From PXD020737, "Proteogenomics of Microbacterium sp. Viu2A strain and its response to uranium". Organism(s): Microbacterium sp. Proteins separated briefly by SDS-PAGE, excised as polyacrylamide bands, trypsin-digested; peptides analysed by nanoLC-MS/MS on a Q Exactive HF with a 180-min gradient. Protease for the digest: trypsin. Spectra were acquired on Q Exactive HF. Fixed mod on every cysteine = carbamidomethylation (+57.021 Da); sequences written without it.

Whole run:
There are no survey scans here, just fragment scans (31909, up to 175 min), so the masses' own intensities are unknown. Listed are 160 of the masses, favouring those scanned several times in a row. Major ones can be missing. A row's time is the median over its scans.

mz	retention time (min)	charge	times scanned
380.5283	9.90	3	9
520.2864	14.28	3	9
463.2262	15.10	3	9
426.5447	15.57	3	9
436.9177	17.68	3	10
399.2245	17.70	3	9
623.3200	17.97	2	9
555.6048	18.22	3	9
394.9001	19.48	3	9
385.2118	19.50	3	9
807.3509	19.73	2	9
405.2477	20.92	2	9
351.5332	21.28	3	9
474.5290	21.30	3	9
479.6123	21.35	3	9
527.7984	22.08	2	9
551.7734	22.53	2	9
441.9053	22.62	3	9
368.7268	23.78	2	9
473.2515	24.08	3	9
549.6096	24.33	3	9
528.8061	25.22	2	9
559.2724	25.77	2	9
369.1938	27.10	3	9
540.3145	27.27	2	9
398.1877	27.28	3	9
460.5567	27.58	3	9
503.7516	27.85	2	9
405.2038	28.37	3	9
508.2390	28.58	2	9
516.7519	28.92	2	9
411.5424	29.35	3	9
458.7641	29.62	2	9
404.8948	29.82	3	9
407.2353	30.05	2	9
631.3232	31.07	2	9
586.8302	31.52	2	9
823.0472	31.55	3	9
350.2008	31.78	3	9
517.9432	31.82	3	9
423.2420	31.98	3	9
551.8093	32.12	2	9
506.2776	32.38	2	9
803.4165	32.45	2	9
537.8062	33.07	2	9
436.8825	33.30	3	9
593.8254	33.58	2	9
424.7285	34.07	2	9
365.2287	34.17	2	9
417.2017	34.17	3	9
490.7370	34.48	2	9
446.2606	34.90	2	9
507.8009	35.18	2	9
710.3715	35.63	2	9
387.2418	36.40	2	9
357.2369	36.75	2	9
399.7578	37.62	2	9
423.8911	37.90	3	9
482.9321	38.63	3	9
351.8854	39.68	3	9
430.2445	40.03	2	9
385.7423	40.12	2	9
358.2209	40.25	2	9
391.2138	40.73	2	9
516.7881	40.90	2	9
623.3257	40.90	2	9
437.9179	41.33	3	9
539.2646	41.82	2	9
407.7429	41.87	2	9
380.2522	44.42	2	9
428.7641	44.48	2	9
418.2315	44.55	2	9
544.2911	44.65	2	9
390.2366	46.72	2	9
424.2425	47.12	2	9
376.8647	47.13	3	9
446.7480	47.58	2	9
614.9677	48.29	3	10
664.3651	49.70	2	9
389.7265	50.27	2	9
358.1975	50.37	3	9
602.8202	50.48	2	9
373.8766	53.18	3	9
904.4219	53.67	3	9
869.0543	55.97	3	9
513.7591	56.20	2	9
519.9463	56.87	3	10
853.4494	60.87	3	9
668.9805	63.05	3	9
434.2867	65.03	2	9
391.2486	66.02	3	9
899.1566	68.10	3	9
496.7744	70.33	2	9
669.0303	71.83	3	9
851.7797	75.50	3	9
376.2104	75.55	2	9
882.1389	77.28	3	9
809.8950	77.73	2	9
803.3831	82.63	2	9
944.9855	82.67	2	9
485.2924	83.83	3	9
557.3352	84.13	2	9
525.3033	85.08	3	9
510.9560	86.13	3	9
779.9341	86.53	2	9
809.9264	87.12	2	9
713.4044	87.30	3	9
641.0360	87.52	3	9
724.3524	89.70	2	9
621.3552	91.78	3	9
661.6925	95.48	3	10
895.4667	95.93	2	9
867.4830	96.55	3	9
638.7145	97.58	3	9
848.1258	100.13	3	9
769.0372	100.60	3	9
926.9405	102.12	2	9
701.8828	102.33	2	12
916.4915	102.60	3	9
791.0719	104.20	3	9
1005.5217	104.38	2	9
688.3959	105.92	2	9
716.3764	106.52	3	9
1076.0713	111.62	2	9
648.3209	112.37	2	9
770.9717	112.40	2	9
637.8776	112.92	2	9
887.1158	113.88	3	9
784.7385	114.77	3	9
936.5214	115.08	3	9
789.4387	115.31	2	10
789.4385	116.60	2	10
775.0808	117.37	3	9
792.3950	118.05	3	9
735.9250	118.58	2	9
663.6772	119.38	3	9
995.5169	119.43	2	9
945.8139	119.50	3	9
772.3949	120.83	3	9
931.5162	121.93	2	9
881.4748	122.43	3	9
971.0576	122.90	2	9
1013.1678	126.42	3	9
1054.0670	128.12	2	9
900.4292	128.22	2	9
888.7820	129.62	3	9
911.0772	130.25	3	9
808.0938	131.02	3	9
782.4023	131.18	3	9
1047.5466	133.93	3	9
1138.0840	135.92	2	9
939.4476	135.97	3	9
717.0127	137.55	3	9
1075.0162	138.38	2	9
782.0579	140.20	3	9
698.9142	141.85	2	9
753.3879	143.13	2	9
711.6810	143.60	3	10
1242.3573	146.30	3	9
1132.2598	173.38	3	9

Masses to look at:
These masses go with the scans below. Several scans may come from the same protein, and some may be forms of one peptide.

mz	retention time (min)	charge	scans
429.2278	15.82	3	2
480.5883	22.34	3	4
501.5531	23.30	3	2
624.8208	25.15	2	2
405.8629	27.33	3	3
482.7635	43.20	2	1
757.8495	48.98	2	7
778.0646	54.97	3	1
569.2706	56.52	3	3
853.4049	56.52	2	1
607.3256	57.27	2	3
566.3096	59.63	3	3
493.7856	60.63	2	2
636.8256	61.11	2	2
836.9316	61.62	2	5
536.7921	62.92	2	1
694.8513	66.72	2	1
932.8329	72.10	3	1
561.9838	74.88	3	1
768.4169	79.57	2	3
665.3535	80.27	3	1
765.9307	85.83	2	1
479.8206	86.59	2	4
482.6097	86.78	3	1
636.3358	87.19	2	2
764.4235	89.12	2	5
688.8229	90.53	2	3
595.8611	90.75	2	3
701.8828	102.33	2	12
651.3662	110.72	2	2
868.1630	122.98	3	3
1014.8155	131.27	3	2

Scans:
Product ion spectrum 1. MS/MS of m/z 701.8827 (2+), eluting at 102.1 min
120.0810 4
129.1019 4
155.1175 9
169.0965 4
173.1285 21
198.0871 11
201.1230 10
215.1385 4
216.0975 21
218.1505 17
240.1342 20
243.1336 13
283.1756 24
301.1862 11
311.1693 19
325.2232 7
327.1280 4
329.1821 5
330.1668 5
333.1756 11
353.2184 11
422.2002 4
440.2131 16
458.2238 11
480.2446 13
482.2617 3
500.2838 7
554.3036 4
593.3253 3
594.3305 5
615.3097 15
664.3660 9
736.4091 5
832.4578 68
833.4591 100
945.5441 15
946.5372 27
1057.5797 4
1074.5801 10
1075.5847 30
Fragment matches: 120.0810 imm F, 129.1019 y1-H2O, 169.0965 int. PA, 198.0871 b3-H2O, 201.1230 y2-NH3, 215.1385 int. IE-CO, 216.0975 b3, 218.1505 y2, 240.1342 int. PAA, 243.1336 int. IE, 301.1862 a4, 311.1693 b4-H2O, 329.1821 b4, 330.1668 int. SIE, 333.1756 y3, 353.2184 int. LPAA, 440.2131 b5-H2O, 458.2238 b5, 480.2446 y4, 500.2838 int. PAALF, 593.3253 y5, 594.3305 y11(2+), 615.3097 int. PAALFD, 664.3660 y6, 832.4578 y8, 945.5441 y9, 1074.5801 y10
Possible identities:
1. AGSIELPAALFDAK, firm, 99%
From: Large ribosomal subunit protein uL4 (rplD, A0A4Y4B138, Microbacterium maritypicum)

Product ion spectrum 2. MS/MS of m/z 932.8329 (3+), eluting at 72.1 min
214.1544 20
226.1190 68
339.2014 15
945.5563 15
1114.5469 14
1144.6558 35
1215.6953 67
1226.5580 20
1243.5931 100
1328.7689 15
Fragment matches: 214.1544 a2, 226.1190 int. PQ, 339.2014 int. PQI, 945.5563 y8, 1114.5469 b11, 1144.6558 y10, 1215.6953 y11, 1226.5580 b12-NH3, 1243.5931 b12, 1328.7689 y12
Possible identities:
1. QISAEREATGAEPQIAAQTEIVDKLK, tentative, 60%
From: PspA/IM30 family protein (F6W70_06225, A0AAD3X4A0, Microbacterium maritypicum), if the peptide is right

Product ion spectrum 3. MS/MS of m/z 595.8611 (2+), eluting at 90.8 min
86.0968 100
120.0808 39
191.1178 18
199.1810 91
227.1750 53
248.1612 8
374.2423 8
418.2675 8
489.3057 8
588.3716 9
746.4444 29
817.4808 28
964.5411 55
Fragment matches: 86.0968 imm L/I, 120.0808 imm F, 199.1810 a2, 227.1750 b2, 248.1612 y2, 374.2423 b3, 418.2675 y4, 489.3057 y5, 588.3716 y6, 746.4444 y8, 817.4808 y9, 964.5411 y10
Possible identities:
1. ILFASAVAAVTK, firm, 99%
From: Coenzyme F420-0:L-glutamate ligase (NMQ05_08385, A0ACD4BAV2, Microbacterium maritypicum)

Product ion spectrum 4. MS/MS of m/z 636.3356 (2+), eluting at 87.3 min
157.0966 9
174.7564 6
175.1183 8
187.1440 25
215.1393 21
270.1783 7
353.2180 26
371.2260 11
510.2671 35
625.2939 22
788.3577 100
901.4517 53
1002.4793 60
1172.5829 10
Fragment matches: 157.0966 b2, 175.1183 y1, 187.1440 int. LT-CO, 215.1393 int. LT, 270.1783 b3, 353.2180 b4-H2O, 371.2260 b4, 510.2671 y4, 625.2939 y5, 788.3577 y6, 901.4517 y7, 1002.4793 y8, 1172.5829 y10
Possible identities:
1. VGLTIYDTFSR, firm, 99%
From: Glycerol-3-phosphate dehydrogenase/oxidase (F6W70_07620, A0AAD3X6D5, Microbacterium maritypicum)

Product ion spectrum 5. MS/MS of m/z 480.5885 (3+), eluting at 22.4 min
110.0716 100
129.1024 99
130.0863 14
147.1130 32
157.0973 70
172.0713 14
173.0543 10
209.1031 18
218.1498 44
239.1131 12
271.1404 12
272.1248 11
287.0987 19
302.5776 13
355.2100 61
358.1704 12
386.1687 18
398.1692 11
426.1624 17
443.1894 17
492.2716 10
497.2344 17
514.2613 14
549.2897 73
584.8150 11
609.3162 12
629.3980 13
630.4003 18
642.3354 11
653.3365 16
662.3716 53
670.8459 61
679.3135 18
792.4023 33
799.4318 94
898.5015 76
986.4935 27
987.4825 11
Fragment matches: 110.0716 imm H, 129.1024 a2, 130.0863 y1-NH3, 147.1130 y1, 157.0973 b2, 172.0713 int. GN, 173.0543 int. GD, 209.1031 int. HA, 218.1498 y2, 271.1404 int. GNV, 272.1248 b3, 287.0987 int. DGN, 355.2100 y3, 386.1687 int. DGNV, 426.1624 b5-NH3, 443.1894 b5, 492.2716 y4, 549.2897 y5, 584.8150 y11(2+), 642.3354 y12(2+), 662.3716 y6, 670.8459 y13(2+), 799.4318 y7, 898.5015 y8
Possible identities:
1. VGDGNVVHLGHHAK, firm, 99%
From: 3-hydroxybenzoate 4-monooxygenase (F6W70_14600, A0AAD3ZYF2, Microbacterium maritypicum)

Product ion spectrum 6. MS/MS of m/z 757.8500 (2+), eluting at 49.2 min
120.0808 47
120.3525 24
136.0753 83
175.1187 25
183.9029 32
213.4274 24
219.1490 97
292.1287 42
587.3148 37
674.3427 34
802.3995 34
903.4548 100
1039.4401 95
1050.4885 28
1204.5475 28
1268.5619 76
Fragment matches: 120.0808 imm F, 175.1187 y1, 219.1490 a2, 587.3148 y5, 674.3427 y6, 802.3995 y7, 903.4548 y8, 1050.4885 y9, 1268.5619 y11
Possible identities:
1. FVSMM(+15.99)TQSPESVR, firm, 98%
From: F0F1 ATP synthase subunit gamma (NMQ05_10725, A0ACD4B256, Microbacterium maritypicum)

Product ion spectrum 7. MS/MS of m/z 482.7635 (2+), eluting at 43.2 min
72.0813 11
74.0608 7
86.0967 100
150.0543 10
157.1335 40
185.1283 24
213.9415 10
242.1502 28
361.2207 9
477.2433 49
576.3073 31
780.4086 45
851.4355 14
Fragment matches: 72.0813 imm V, 74.0608 imm T, 86.0967 imm L/I, 157.1335 a2, 185.1283 b2, 242.1502 b3, 477.2433 y5, 576.3073 y6, 780.4086 y8, 851.4355 y9
Possible identities:
1. LAGFVGTGSR, firm, 99%
From: Rhamnan synthesis F family protein (NMQ05_11485, A0ACD4B2B5, Microbacterium maritypicum)

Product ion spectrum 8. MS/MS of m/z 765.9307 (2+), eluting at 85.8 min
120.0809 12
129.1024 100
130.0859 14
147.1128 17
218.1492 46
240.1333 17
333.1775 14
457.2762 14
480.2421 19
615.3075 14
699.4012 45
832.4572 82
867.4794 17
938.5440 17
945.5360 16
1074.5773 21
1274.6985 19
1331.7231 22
Compared with scan 1, the neutral mass is about 128.10 Da heavier. The peaks in common include that scan's y2, y3, y4, y8, y9 and y10. Moved by the same mass: scan 1's b4 to 457.2762 (b5 here).
Fragment matches: 120.0809 imm F, 129.1024 y1-H2O, 130.0859 y1-NH3, 147.1128 y1, 218.1492 y2, 240.1333 b3-NH3, 333.1775 y3, 457.2762 b5, 480.2421 y4, 699.4012 b7, 832.4572 y8, 867.4794 b9, 938.5440 b10, 945.5360 y9, 1074.5773 y10, 1274.6985 y12, 1331.7231 y13
Possible identities:
1. KAGSIELPAALFDAK, firm, 99%
From: Large ribosomal subunit protein uL4 (rplD, A0A4Y4B138, Microbacterium maritypicum)

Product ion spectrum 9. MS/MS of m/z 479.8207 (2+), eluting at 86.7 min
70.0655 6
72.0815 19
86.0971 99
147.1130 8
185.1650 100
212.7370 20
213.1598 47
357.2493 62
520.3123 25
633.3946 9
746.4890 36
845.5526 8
Fragment matches: 70.0655 imm P, 72.0815 imm V, 86.0971 imm L/I, 147.1130 y1, 185.1650 a2, 213.1598 b2, 357.2493 y3, 520.3123 y4, 633.3946 y5, 845.5526 y7
Possible identities:
1. IVLIYPLK, firm, 99%
From: Glycerol-3-phosphate dehydrogenase/oxidase (F6W70_07620, A0AAD3X6D5, Microbacterium maritypicum)

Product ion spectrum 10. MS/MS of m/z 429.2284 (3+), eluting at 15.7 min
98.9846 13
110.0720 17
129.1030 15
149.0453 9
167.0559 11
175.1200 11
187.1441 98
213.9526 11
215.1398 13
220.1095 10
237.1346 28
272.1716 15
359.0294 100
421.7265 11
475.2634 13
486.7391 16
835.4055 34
Fragment matches: 110.0720 imm H, 175.1200 y1, 187.1441 a2, 215.1398 b2, 237.1346 int. VH, 475.2634 y4, 486.7391 y8(2+), 835.4055 y7
Possible identities:
1. TLVHCTVGKDR, firm, 99%
From: Tyrosine-protein phosphatase (PWF71_10345, A0AAJ5SJW3, Microbacterium maritypicum)

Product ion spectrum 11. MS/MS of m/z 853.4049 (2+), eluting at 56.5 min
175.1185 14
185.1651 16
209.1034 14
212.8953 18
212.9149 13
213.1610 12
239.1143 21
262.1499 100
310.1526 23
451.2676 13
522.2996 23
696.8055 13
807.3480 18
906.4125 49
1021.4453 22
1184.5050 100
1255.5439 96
Fragment matches: 175.1185 y1, 185.1651 a2, 209.1034 int. HA, 213.1610 b2, 239.1143 int. TH, 262.1499 y2, 310.1526 int. THA, 451.2676 b4, 522.2996 b5, 696.8055 y12(2+), 807.3480 y7, 906.4125 y8, 1021.4453 y9, 1184.5050 y10, 1255.5439 y11
Possible identities:
1. LVTHAYDVLSDDDSR, firm, 99%
From: Molecular chaperone DnaJ (dnaJ, A0ACD4BAN5, Microbacterium maritypicum)

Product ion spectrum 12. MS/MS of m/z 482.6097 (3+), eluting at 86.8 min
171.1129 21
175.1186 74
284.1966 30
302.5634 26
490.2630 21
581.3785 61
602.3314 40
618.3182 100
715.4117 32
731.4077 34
Fragment matches: 171.1129 int. LG, 175.1186 y1, 284.1966 int. LLG, 490.2630 y4, 602.3314 b6, 618.3182 y6, 715.4117 b7, 731.4077 y7
Possible identities:
1. KM(+15.99)IAAALLGALSDR, good, 90%
From: Large ribosomal subunit protein uL4 (rplD, A0A4Y4B138, Microbacterium maritypicum)

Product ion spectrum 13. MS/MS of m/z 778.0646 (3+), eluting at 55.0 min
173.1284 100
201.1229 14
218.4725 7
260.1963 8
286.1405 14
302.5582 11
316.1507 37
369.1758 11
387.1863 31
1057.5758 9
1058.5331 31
Fragment matches: 173.1284 a2, 201.1229 b2, 260.1963 y2, 286.1405 int. VDA, 316.1507 b3, 369.1758 b4-H2O, 387.1863 b4, 1058.5331 y9
Possible identities:
1. TVDAVVVSTQHHPDISQEELK, good, 90%
From: Methionine adenosyltransferase (metK, A0ACD4BAM5, Microbacterium maritypicum)

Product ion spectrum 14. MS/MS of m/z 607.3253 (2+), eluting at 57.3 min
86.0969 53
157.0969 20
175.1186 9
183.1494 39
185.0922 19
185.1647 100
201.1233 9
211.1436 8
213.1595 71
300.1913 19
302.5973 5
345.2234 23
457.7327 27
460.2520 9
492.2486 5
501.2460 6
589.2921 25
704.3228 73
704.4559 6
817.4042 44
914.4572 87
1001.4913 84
Fragment matches: 86.0969 imm L/I, 157.0969 int. SP-CO, 175.1186 y1, 183.1494 int. PI-CO, 185.0922 int. SP, 185.1647 a2, 201.1233 int. LS, 211.1436 int. PI, 213.1595 b2, 300.1913 b3, 345.2234 y3, 457.7327 y8(2+), 460.2520 y4, 492.2486 y9-H2O(2+), 501.2460 y9(2+), 589.2921 y5, 704.3228 y6, 817.4042 y7, 914.4572 y8, 1001.4913 y9
Possible identities:
1. VLSPIDEDAVR, firm, 99%
From: Hydantoinase/oxoprolinase family protein (NMQ05_01575, A0ACD4B727, Microbacterium maritypicum)

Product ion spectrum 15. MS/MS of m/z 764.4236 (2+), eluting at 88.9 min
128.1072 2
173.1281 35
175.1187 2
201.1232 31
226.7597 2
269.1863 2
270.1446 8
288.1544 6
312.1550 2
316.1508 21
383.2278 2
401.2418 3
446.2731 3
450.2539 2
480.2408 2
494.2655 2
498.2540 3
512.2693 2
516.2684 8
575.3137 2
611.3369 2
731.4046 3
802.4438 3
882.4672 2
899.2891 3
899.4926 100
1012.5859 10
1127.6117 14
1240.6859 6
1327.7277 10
Fragment matches: 173.1281 a2, 175.1187 y1, 201.1232 b2, 270.1446 b3-H2O, 288.1544 b3, 316.1508 int. SLD, 383.2278 b4-H2O, 401.2418 b4, 446.2731 y4, 450.2539 y9(2+), 498.2540 b5-H2O, 516.2684 b5, 575.3137 y5, 611.3369 b6-H2O, 731.4046 y7, 802.4438 y8, 882.4672 y9-NH3, 899.4926 y9, 1012.5859 y10, 1127.6117 y11, 1240.6859 y12, 1327.7277 y13
Possible identities:
1. TVSLDIPAGVETGLR, firm, 99%
From: Molecular chaperone DnaJ (dnaJ, A0ACD4BAN5, Microbacterium maritypicum)

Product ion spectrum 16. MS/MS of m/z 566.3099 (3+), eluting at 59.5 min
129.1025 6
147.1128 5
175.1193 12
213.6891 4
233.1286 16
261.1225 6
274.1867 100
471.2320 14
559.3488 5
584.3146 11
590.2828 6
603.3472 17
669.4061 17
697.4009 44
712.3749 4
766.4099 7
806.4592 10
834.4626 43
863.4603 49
Fragment matches: 175.1193 y1, 233.1286 int. PY-CO, 261.1225 int. PY, 274.1867 y2, 471.2320 b4, 584.3146 b5, 590.2828 int. PYTLD, 603.3472 y5, 669.4061 a6, 697.4009 b6, 712.3749 b12(2+), 766.4099 y6, 806.4592 a7, 834.4626 b7, 863.4603 y7
Possible identities:
1. RANEILHPYTLDVR, firm, 99%
From: 3-hydroxybenzoate 4-monooxygenase (F6W70_14600, A0AAD3ZYF2, Microbacterium maritypicum)

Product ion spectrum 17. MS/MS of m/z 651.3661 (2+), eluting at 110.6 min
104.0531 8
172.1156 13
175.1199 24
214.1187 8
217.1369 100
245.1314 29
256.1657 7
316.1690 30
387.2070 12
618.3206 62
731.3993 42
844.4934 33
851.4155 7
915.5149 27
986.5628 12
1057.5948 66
Against scan 12, this peptide measures about 144.09 Da lighter. Recurring here: that scan's y1, y6 and y7.
Fragment matches: 104.0531 imm M, 175.1199 y1, 214.1187 int. AAA, 217.1369 a2, 245.1314 b2, 256.1657 int. IAA, 316.1690 b3, 387.2070 b4, 618.3206 y6, 731.3993 y7, 844.4934 y8, 915.5149 y9, 986.5628 y10, 1057.5948 y11
Possible identities:
1. MIAAALLGALSDR, firm, 99%
From: Large ribosomal subunit protein uL4 (rplD, A0A4Y4B138, Microbacterium maritypicum)

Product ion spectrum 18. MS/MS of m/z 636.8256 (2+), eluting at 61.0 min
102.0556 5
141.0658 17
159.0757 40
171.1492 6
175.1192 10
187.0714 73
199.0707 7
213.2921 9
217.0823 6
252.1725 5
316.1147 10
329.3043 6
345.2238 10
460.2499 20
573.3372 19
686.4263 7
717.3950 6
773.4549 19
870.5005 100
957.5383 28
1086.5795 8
Fragment matches: 159.0757 a2, 175.1192 y1, 187.0714 b2, 199.0707 int. DT-H2O, 217.0823 int. DT, 870.5005 y8, 1086.5795 y10
Possible identities:
1. DADTLGSLIDPR, good, 90%
From: site-specific DNA-methyltransferase (adenine-specific) (PWF71_12365, A0AAJ5SIH8, Microbacterium maritypicum)

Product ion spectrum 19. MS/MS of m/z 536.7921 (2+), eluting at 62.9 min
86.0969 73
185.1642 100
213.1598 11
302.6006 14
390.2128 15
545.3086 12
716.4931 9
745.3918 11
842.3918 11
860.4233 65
Fragment matches: 86.0969 imm L/I, 185.1642 a2, 213.1598 b2, 390.2128 y3, 745.3918 y7, 860.4233 y8
Possible identities:
1. VLDGGIQGWK, good, 90%
From: Sulfurtransferase (PWF71_16885, A0AAJ5VB09, Microbacterium maritypicum)

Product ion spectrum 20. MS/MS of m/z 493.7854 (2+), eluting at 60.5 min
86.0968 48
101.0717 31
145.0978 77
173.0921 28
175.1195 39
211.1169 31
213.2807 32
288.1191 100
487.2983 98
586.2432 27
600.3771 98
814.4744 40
Fragment matches: 86.0968 imm L/I, 145.0978 a2, 173.0921 b2, 175.1195 y1, 288.1191 b3, 487.2983 y5, 600.3771 y6, 814.4744 y8
Possible identities:
1. TADVIGALAR, firm, 99%
From: ABC transporter substrate-binding protein (F6W70_11715, A0AAD3X246, Microbacterium maritypicum)

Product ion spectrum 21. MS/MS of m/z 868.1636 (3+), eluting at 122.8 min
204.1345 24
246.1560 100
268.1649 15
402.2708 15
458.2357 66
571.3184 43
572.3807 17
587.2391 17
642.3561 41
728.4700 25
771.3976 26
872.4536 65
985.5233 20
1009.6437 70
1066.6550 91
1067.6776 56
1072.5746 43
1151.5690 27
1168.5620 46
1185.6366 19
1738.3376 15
Fragment matches: no assignments
Possible identities: no confident match
Seems to contain ions of: GADAGSQPVSAPLPAVISITEALPDAR, 3+, precursor 868.46. Ions: 246.1560 y2, 458.2357 y4, 571.3184 y5, 587.2391 b7, 642.3561 y6, 771.3976 y7, 1151.5690 b13

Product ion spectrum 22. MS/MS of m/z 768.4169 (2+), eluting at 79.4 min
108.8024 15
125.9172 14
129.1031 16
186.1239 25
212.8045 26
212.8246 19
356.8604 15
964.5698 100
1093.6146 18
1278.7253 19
Fragment matches: 186.1239 int. GK, 964.5698 y8, 1093.6146 y9, 1278.7253 y11
Possible identities:
1. EQGKEPVFYLIGR, good, 90%
From: F0F1 ATP synthase subunit gamma (NMQ05_10725, A0ACD4B256, Microbacterium maritypicum)

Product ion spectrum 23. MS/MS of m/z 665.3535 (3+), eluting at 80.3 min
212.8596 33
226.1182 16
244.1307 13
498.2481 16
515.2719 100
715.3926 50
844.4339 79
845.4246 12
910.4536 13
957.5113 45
Fragment matches: 244.1307 int. DK, 498.2481 y4-NH3, 515.2719 y4, 715.3926 y6, 844.4339 y7, 910.4536 b18(2+), 957.5113 y8
Possible identities:
1. GLGHTGGTLDKLESIPGWR, good, 90%
From: Thymidine phosphorylase (NMQ05_06255, A0ACD4B9M8, Microbacterium maritypicum)

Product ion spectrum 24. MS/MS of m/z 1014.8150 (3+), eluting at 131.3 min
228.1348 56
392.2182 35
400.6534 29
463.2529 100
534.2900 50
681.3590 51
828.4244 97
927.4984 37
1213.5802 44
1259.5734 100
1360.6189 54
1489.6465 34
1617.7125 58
Fragment matches: 228.1348 b2, 392.2182 y4, 463.2529 y5, 534.2900 y6, 681.3590 y7, 828.4244 y8, 927.4984 y9, 1213.5802 b12, 1259.5734 y12, 1360.6189 y13, 1489.6465 y14, 1617.7125 y16
Possible identities:
1. NLSEAEQAGLAELVGAETGDCVFFAAGSTK, good, 90%
From: Aspartate--tRNA ligase (aspS, A0ACD4B8C9, Microbacterium maritypicum)

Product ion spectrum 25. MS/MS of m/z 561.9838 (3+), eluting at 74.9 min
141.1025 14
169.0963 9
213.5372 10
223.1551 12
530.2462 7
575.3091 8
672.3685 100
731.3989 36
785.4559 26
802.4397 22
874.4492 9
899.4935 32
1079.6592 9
Compared with scan 15, the neutral mass is about 156.10 Da heavier. The peaks in common include that scan's y5, y7, y8 and y9. Moved by the same mass: that scan's b5 to 672.3685 (b6 here).
Fragment matches: 141.1025 int. PA-CO, 169.0963 int. PA, 575.3091 y5, 672.3685 b6, 731.3989 y7, 785.4559 b7, 802.4397 y8, 899.4935 y9
Possible identities:
1. RTVSLDIPAGVETGLR, good, 90%
From: Molecular chaperone DnaJ (dnaJ, A0ACD4BAN5, Microbacterium maritypicum)

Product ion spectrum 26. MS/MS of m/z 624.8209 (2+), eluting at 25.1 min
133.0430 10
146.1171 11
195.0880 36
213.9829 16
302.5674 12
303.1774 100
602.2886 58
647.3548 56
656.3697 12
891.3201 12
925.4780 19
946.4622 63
Fragment matches: 303.1774 y2, 602.2886 y5, 647.3548 b5, 946.4622 b8
Possible identities:
1. IYRVDPSDQR, tentative, 60%
From: Hydantoinase/oxoprolinase family protein (NMQ05_01575, A0ACD4B727, Microbacterium maritypicum), if the peptide is right

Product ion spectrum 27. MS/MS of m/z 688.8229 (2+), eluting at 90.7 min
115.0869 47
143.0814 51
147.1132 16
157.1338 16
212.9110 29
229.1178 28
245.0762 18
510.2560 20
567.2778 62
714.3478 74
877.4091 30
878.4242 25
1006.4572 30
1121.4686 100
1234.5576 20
Fragment matches: 115.0869 a2, 143.0814 b2, 147.1132 y1, 229.1178 int. ID, 245.0762 int. DE, 510.2560 y4, 567.2778 y5, 714.3478 y6, 877.4091 y7, 1006.4572 y8, 1121.4686 y9, 1234.5576 y10
Possible identities:
1. AAIDEYFGSFEK, firm, 99%
From: Superoxide dismutase (NMQ05_07460, A0ACD4B9N3, Microbacterium maritypicum)

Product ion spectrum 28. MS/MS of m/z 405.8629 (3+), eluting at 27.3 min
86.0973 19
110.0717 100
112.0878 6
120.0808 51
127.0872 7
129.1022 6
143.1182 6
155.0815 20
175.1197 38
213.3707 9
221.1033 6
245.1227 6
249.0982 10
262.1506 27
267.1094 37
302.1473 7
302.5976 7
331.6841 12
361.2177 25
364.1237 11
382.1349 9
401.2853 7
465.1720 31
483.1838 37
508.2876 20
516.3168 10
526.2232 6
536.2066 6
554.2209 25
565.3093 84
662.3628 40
Fragment matches: 110.0717 imm H, 112.0878 imm R-NH3, 120.0808 imm F, 127.0872 int. PG-CO, 155.0815 int. PG, 175.1197 y1, 245.1227 y2-NH3, 249.0982 b2-H2O, 262.1506 y2, 267.1094 b2, 302.1473 int. PGF, 331.6841 y6(2+), 361.2177 y3, 364.1237 b3-H2O, 382.1349 b3, 465.1720 b4-H2O, 483.1838 b4, 508.2876 y4, 526.2232 a5, 536.2066 b5-H2O, 554.2209 b5, 565.3093 y5, 662.3628 y6
Possible identities:
1. HEDTAPGFVSR, firm, 99%
From: Glycerol-3-phosphate dehydrogenase/oxidase (F6W70_07620, A0AAD3X6D5, Microbacterium maritypicum)

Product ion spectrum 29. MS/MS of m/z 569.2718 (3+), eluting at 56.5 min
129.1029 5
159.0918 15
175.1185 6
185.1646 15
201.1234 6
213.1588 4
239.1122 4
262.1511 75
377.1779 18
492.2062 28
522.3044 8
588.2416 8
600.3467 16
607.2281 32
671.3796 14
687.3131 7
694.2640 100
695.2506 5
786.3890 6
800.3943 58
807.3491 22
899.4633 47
The same neutral mass as scan 11, at another charge and at about the same time. Shared peaks include scan 11's b2, b5, y1, y2 and y7.
Fragment matches: 175.1185 y1, 185.1646 a2, 201.1234 int. VT, 213.1588 b2, 239.1122 int. TH, 262.1511 y2, 377.1779 y3, 492.2062 y4, 522.3044 b5, 607.2281 y5, 694.2640 y6, 800.3943 b7, 807.3491 y7, 899.4633 b8
Possible identities:
1. LVTHAYDVLSDDDSR, firm, 99%
From: Molecular chaperone DnaJ (dnaJ, A0ACD4BAN5, Microbacterium maritypicum)

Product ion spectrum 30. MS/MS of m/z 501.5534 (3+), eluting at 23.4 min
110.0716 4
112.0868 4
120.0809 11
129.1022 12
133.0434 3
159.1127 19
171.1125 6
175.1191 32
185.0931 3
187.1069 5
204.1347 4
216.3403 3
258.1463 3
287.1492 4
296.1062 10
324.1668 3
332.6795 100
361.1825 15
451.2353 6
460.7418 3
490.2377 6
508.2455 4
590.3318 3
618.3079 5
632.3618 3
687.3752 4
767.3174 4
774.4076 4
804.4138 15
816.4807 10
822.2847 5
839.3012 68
Fragment matches: 112.0868 imm R-NH3, 120.0809 imm F, 133.0434 a1, 175.1191 y1, 296.1062 a2, 324.1668 y5-NH3(2+), 332.6795 y5(2+), 361.1825 y3, 490.2377 int. DFRA, 822.2847 b6-NH3, 839.3012 b6
Possible identities:
1. CYRDEDFRADR, good, 90%
From: Aspartate--tRNA ligase (aspS, A0ACD4B8C9, Microbacterium maritypicum)

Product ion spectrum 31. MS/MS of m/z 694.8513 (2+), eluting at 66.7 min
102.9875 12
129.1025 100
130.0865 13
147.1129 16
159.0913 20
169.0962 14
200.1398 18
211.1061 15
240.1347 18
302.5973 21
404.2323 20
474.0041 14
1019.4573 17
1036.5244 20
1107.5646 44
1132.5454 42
Fragment matches: 129.1025 y1-H2O, 130.0865 y1-NH3, 147.1129 y1, 159.0913 imm W, 200.1398 y2-H2O, 240.1347 b2-NH3, 404.2323 y3, 1019.4573 y8, 1132.5454 y9
Possible identities:
1. KQLDAWQDWAK, good, 90%
From: Aspartate--tRNA ligase (aspS, A0ACD4B8C9, Microbacterium maritypicum)

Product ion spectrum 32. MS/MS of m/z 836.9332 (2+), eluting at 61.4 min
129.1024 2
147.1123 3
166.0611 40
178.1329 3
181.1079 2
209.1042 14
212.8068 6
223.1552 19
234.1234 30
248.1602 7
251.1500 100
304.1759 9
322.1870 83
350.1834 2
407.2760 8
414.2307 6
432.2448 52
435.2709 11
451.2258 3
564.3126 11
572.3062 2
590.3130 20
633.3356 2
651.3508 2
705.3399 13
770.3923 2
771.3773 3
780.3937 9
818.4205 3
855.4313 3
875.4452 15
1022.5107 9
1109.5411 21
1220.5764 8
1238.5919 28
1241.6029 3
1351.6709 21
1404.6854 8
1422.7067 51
Fragment matches: 129.1024 y1-H2O, 147.1123 y1, 181.1079 int. HA-CO, 209.1042 int. HA, 223.1552 a2, 248.1602 y2, 251.1500 b2, 304.1759 b3-H2O, 322.1870 b3, 407.2760 a4, 414.2307 y4-H2O, 432.2448 y4, 435.2709 b4, 451.2258 int. HAIE, 564.3126 b5, 572.3062 y6-H2O, 590.3130 y6, 633.3356 b6-H2O, 651.3508 b6, 705.3399 y7, 771.3773 y15-H2O(2+), 780.3937 y15(2+), 818.4205 y8, 855.4313 b8, 875.4452 y9, 1022.5107 y10, 1109.5411 y11, 1220.5764 y12-H2O, 1238.5919 y12, 1241.6029 b12, 1351.6709 y13, 1404.6854 y14-H2O, 1422.7067 y14
Possible identities:
1. IHAIESFGIDGTPSTK, firm, 99%
From: Large ribosomal subunit protein uL4 (rplD, A0A4Y4B138, Microbacterium maritypicum)

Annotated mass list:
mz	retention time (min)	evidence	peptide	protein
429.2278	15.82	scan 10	TLVHCTVGKDR	Tyrosine-protein phosphatase (A0AAJ5SJW3)
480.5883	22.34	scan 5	VGDGNVVHLGHHAK	3-hydroxybenzoate 4-monooxygenase (A0AAD3ZYF2)
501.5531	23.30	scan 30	CYRDEDFRADR	aspS
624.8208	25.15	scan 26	IYRVDPSDQR (uncertain)	Hydantoinase/oxoprolinase family protein (A0ACD4B727), if the peptide is right
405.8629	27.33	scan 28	HEDTAPGFVSR	Glycerol-3-phosphate dehydrogenase/oxidase (A0AAD3X6D5)
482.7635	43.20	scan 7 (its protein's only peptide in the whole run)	LAGFVGTGSR	Rhamnan synthesis F family protein (A0ACD4B2B5) (rests on one peptide)
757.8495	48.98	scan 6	FVSMM(+15.99)TQSPESVR	F0F1 ATP synthase subunit gamma (A0ACD4B256)
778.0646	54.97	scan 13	TVDAVVVSTQHHPDISQEELK	metK
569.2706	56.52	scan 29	LVTHAYDVLSDDDSR	dnaJ
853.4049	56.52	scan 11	LVTHAYDVLSDDDSR	dnaJ
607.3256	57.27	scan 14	VLSPIDEDAVR	Hydantoinase/oxoprolinase family protein (A0ACD4B727)
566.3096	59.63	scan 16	RANEILHPYTLDVR	3-hydroxybenzoate 4-monooxygenase (A0AAD3ZYF2)
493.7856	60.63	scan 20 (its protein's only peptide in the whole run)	TADVIGALAR	ABC transporter substrate-binding protein (A0AAD3X246) (rests on one peptide)
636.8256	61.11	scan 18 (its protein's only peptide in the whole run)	DADTLGSLIDPR	site-specific DNA-methyltransferase (adenine-specific) (A0AAJ5SIH8) (rests on one peptide)
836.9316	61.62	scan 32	IHAIESFGIDGTPSTK	rplD
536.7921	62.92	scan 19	VLDGGIQGWK	Sulfurtransferase (A0AAJ5VB09)
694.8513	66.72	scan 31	KQLDAWQDWAK	aspS
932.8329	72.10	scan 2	QISAEREATGAEPQIAAQTEIVDKLK (uncertain)	PspA/IM30 family protein (A0AAD3X4A0), if the peptide is right
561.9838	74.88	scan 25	RTVSLDIPAGVETGLR	dnaJ
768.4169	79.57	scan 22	EQGKEPVFYLIGR	F0F1 ATP synthase subunit gamma (A0ACD4B256)
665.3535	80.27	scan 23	GLGHTGGTLDKLESIPGWR	Thymidine phosphorylase (A0ACD4B9M8)
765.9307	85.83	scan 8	KAGSIELPAALFDAK	rplD
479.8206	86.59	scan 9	IVLIYPLK	Glycerol-3-phosphate dehydrogenase/oxidase (A0AAD3X6D5)
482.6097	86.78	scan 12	KM(+15.99)IAAALLGALSDR	rplD
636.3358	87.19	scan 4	VGLTIYDTFSR	Glycerol-3-phosphate dehydrogenase/oxidase (A0AAD3X6D5)
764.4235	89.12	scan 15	TVSLDIPAGVETGLR	dnaJ
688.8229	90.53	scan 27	AAIDEYFGSFEK	Superoxide dismutase (A0ACD4B9N3)
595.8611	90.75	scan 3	ILFASAVAAVTK	Coenzyme F420-0:L-glutamate ligase (A0ACD4BAV2)
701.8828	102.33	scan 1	AGSIELPAALFDAK	rplD
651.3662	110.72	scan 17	MIAAALLGALSDR	rplD
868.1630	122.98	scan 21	no label	-
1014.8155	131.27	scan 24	NLSEAEQAGLAELVGAETGDCVFFAAGSTK	aspS

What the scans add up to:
- Scans 1, 8, 12, 17 and 32: 5 peptides of Large ribosomal subunit protein uL4 (rplD, A0A4Y4B138, Microbacterium maritypicum). These scans cover residues 17-31, 108-121 and 127-142 of its 220 residues.
- Scans 4, 9 and 28: 3 peptides of Glycerol-3-phosphate dehydrogenase/oxidase (F6W70_07620, A0AAD3X6D5, Microbacterium maritypicum). These scans cover residues 142-152, 300-307 and 366-376 of its 569 residues.
- Scans 5 and 16: 2 peptides of 3-hydroxybenzoate 4-monooxygenase (F6W70_14600, A0AAD3ZYF2, Microbacterium maritypicum). These scans cover residues 295-308 and 472-485 of its 623 residues.
- Scans 6 and 22: 2 peptides of F0F1 ATP synthase subunit gamma (NMQ05_10725, A0ACD4B256, Microbacterium maritypicum). These scans cover residues 109-121 and 180-192 of its 298 residues.
- Scans 11, 15, 25 and 29: 3 peptides of Molecular chaperone DnaJ (dnaJ, A0ACD4BAN5, Microbacterium maritypicum). These scans cover residues 46-60 and 208-223 of its 371 residues.
- Scans 24, 30 and 31: 3 peptides of Aspartate--tRNA ligase (aspS, A0ACD4B8C9, Microbacterium maritypicum). These scans cover residues 217-227, 328-338 and 363-392 of its 593 residues.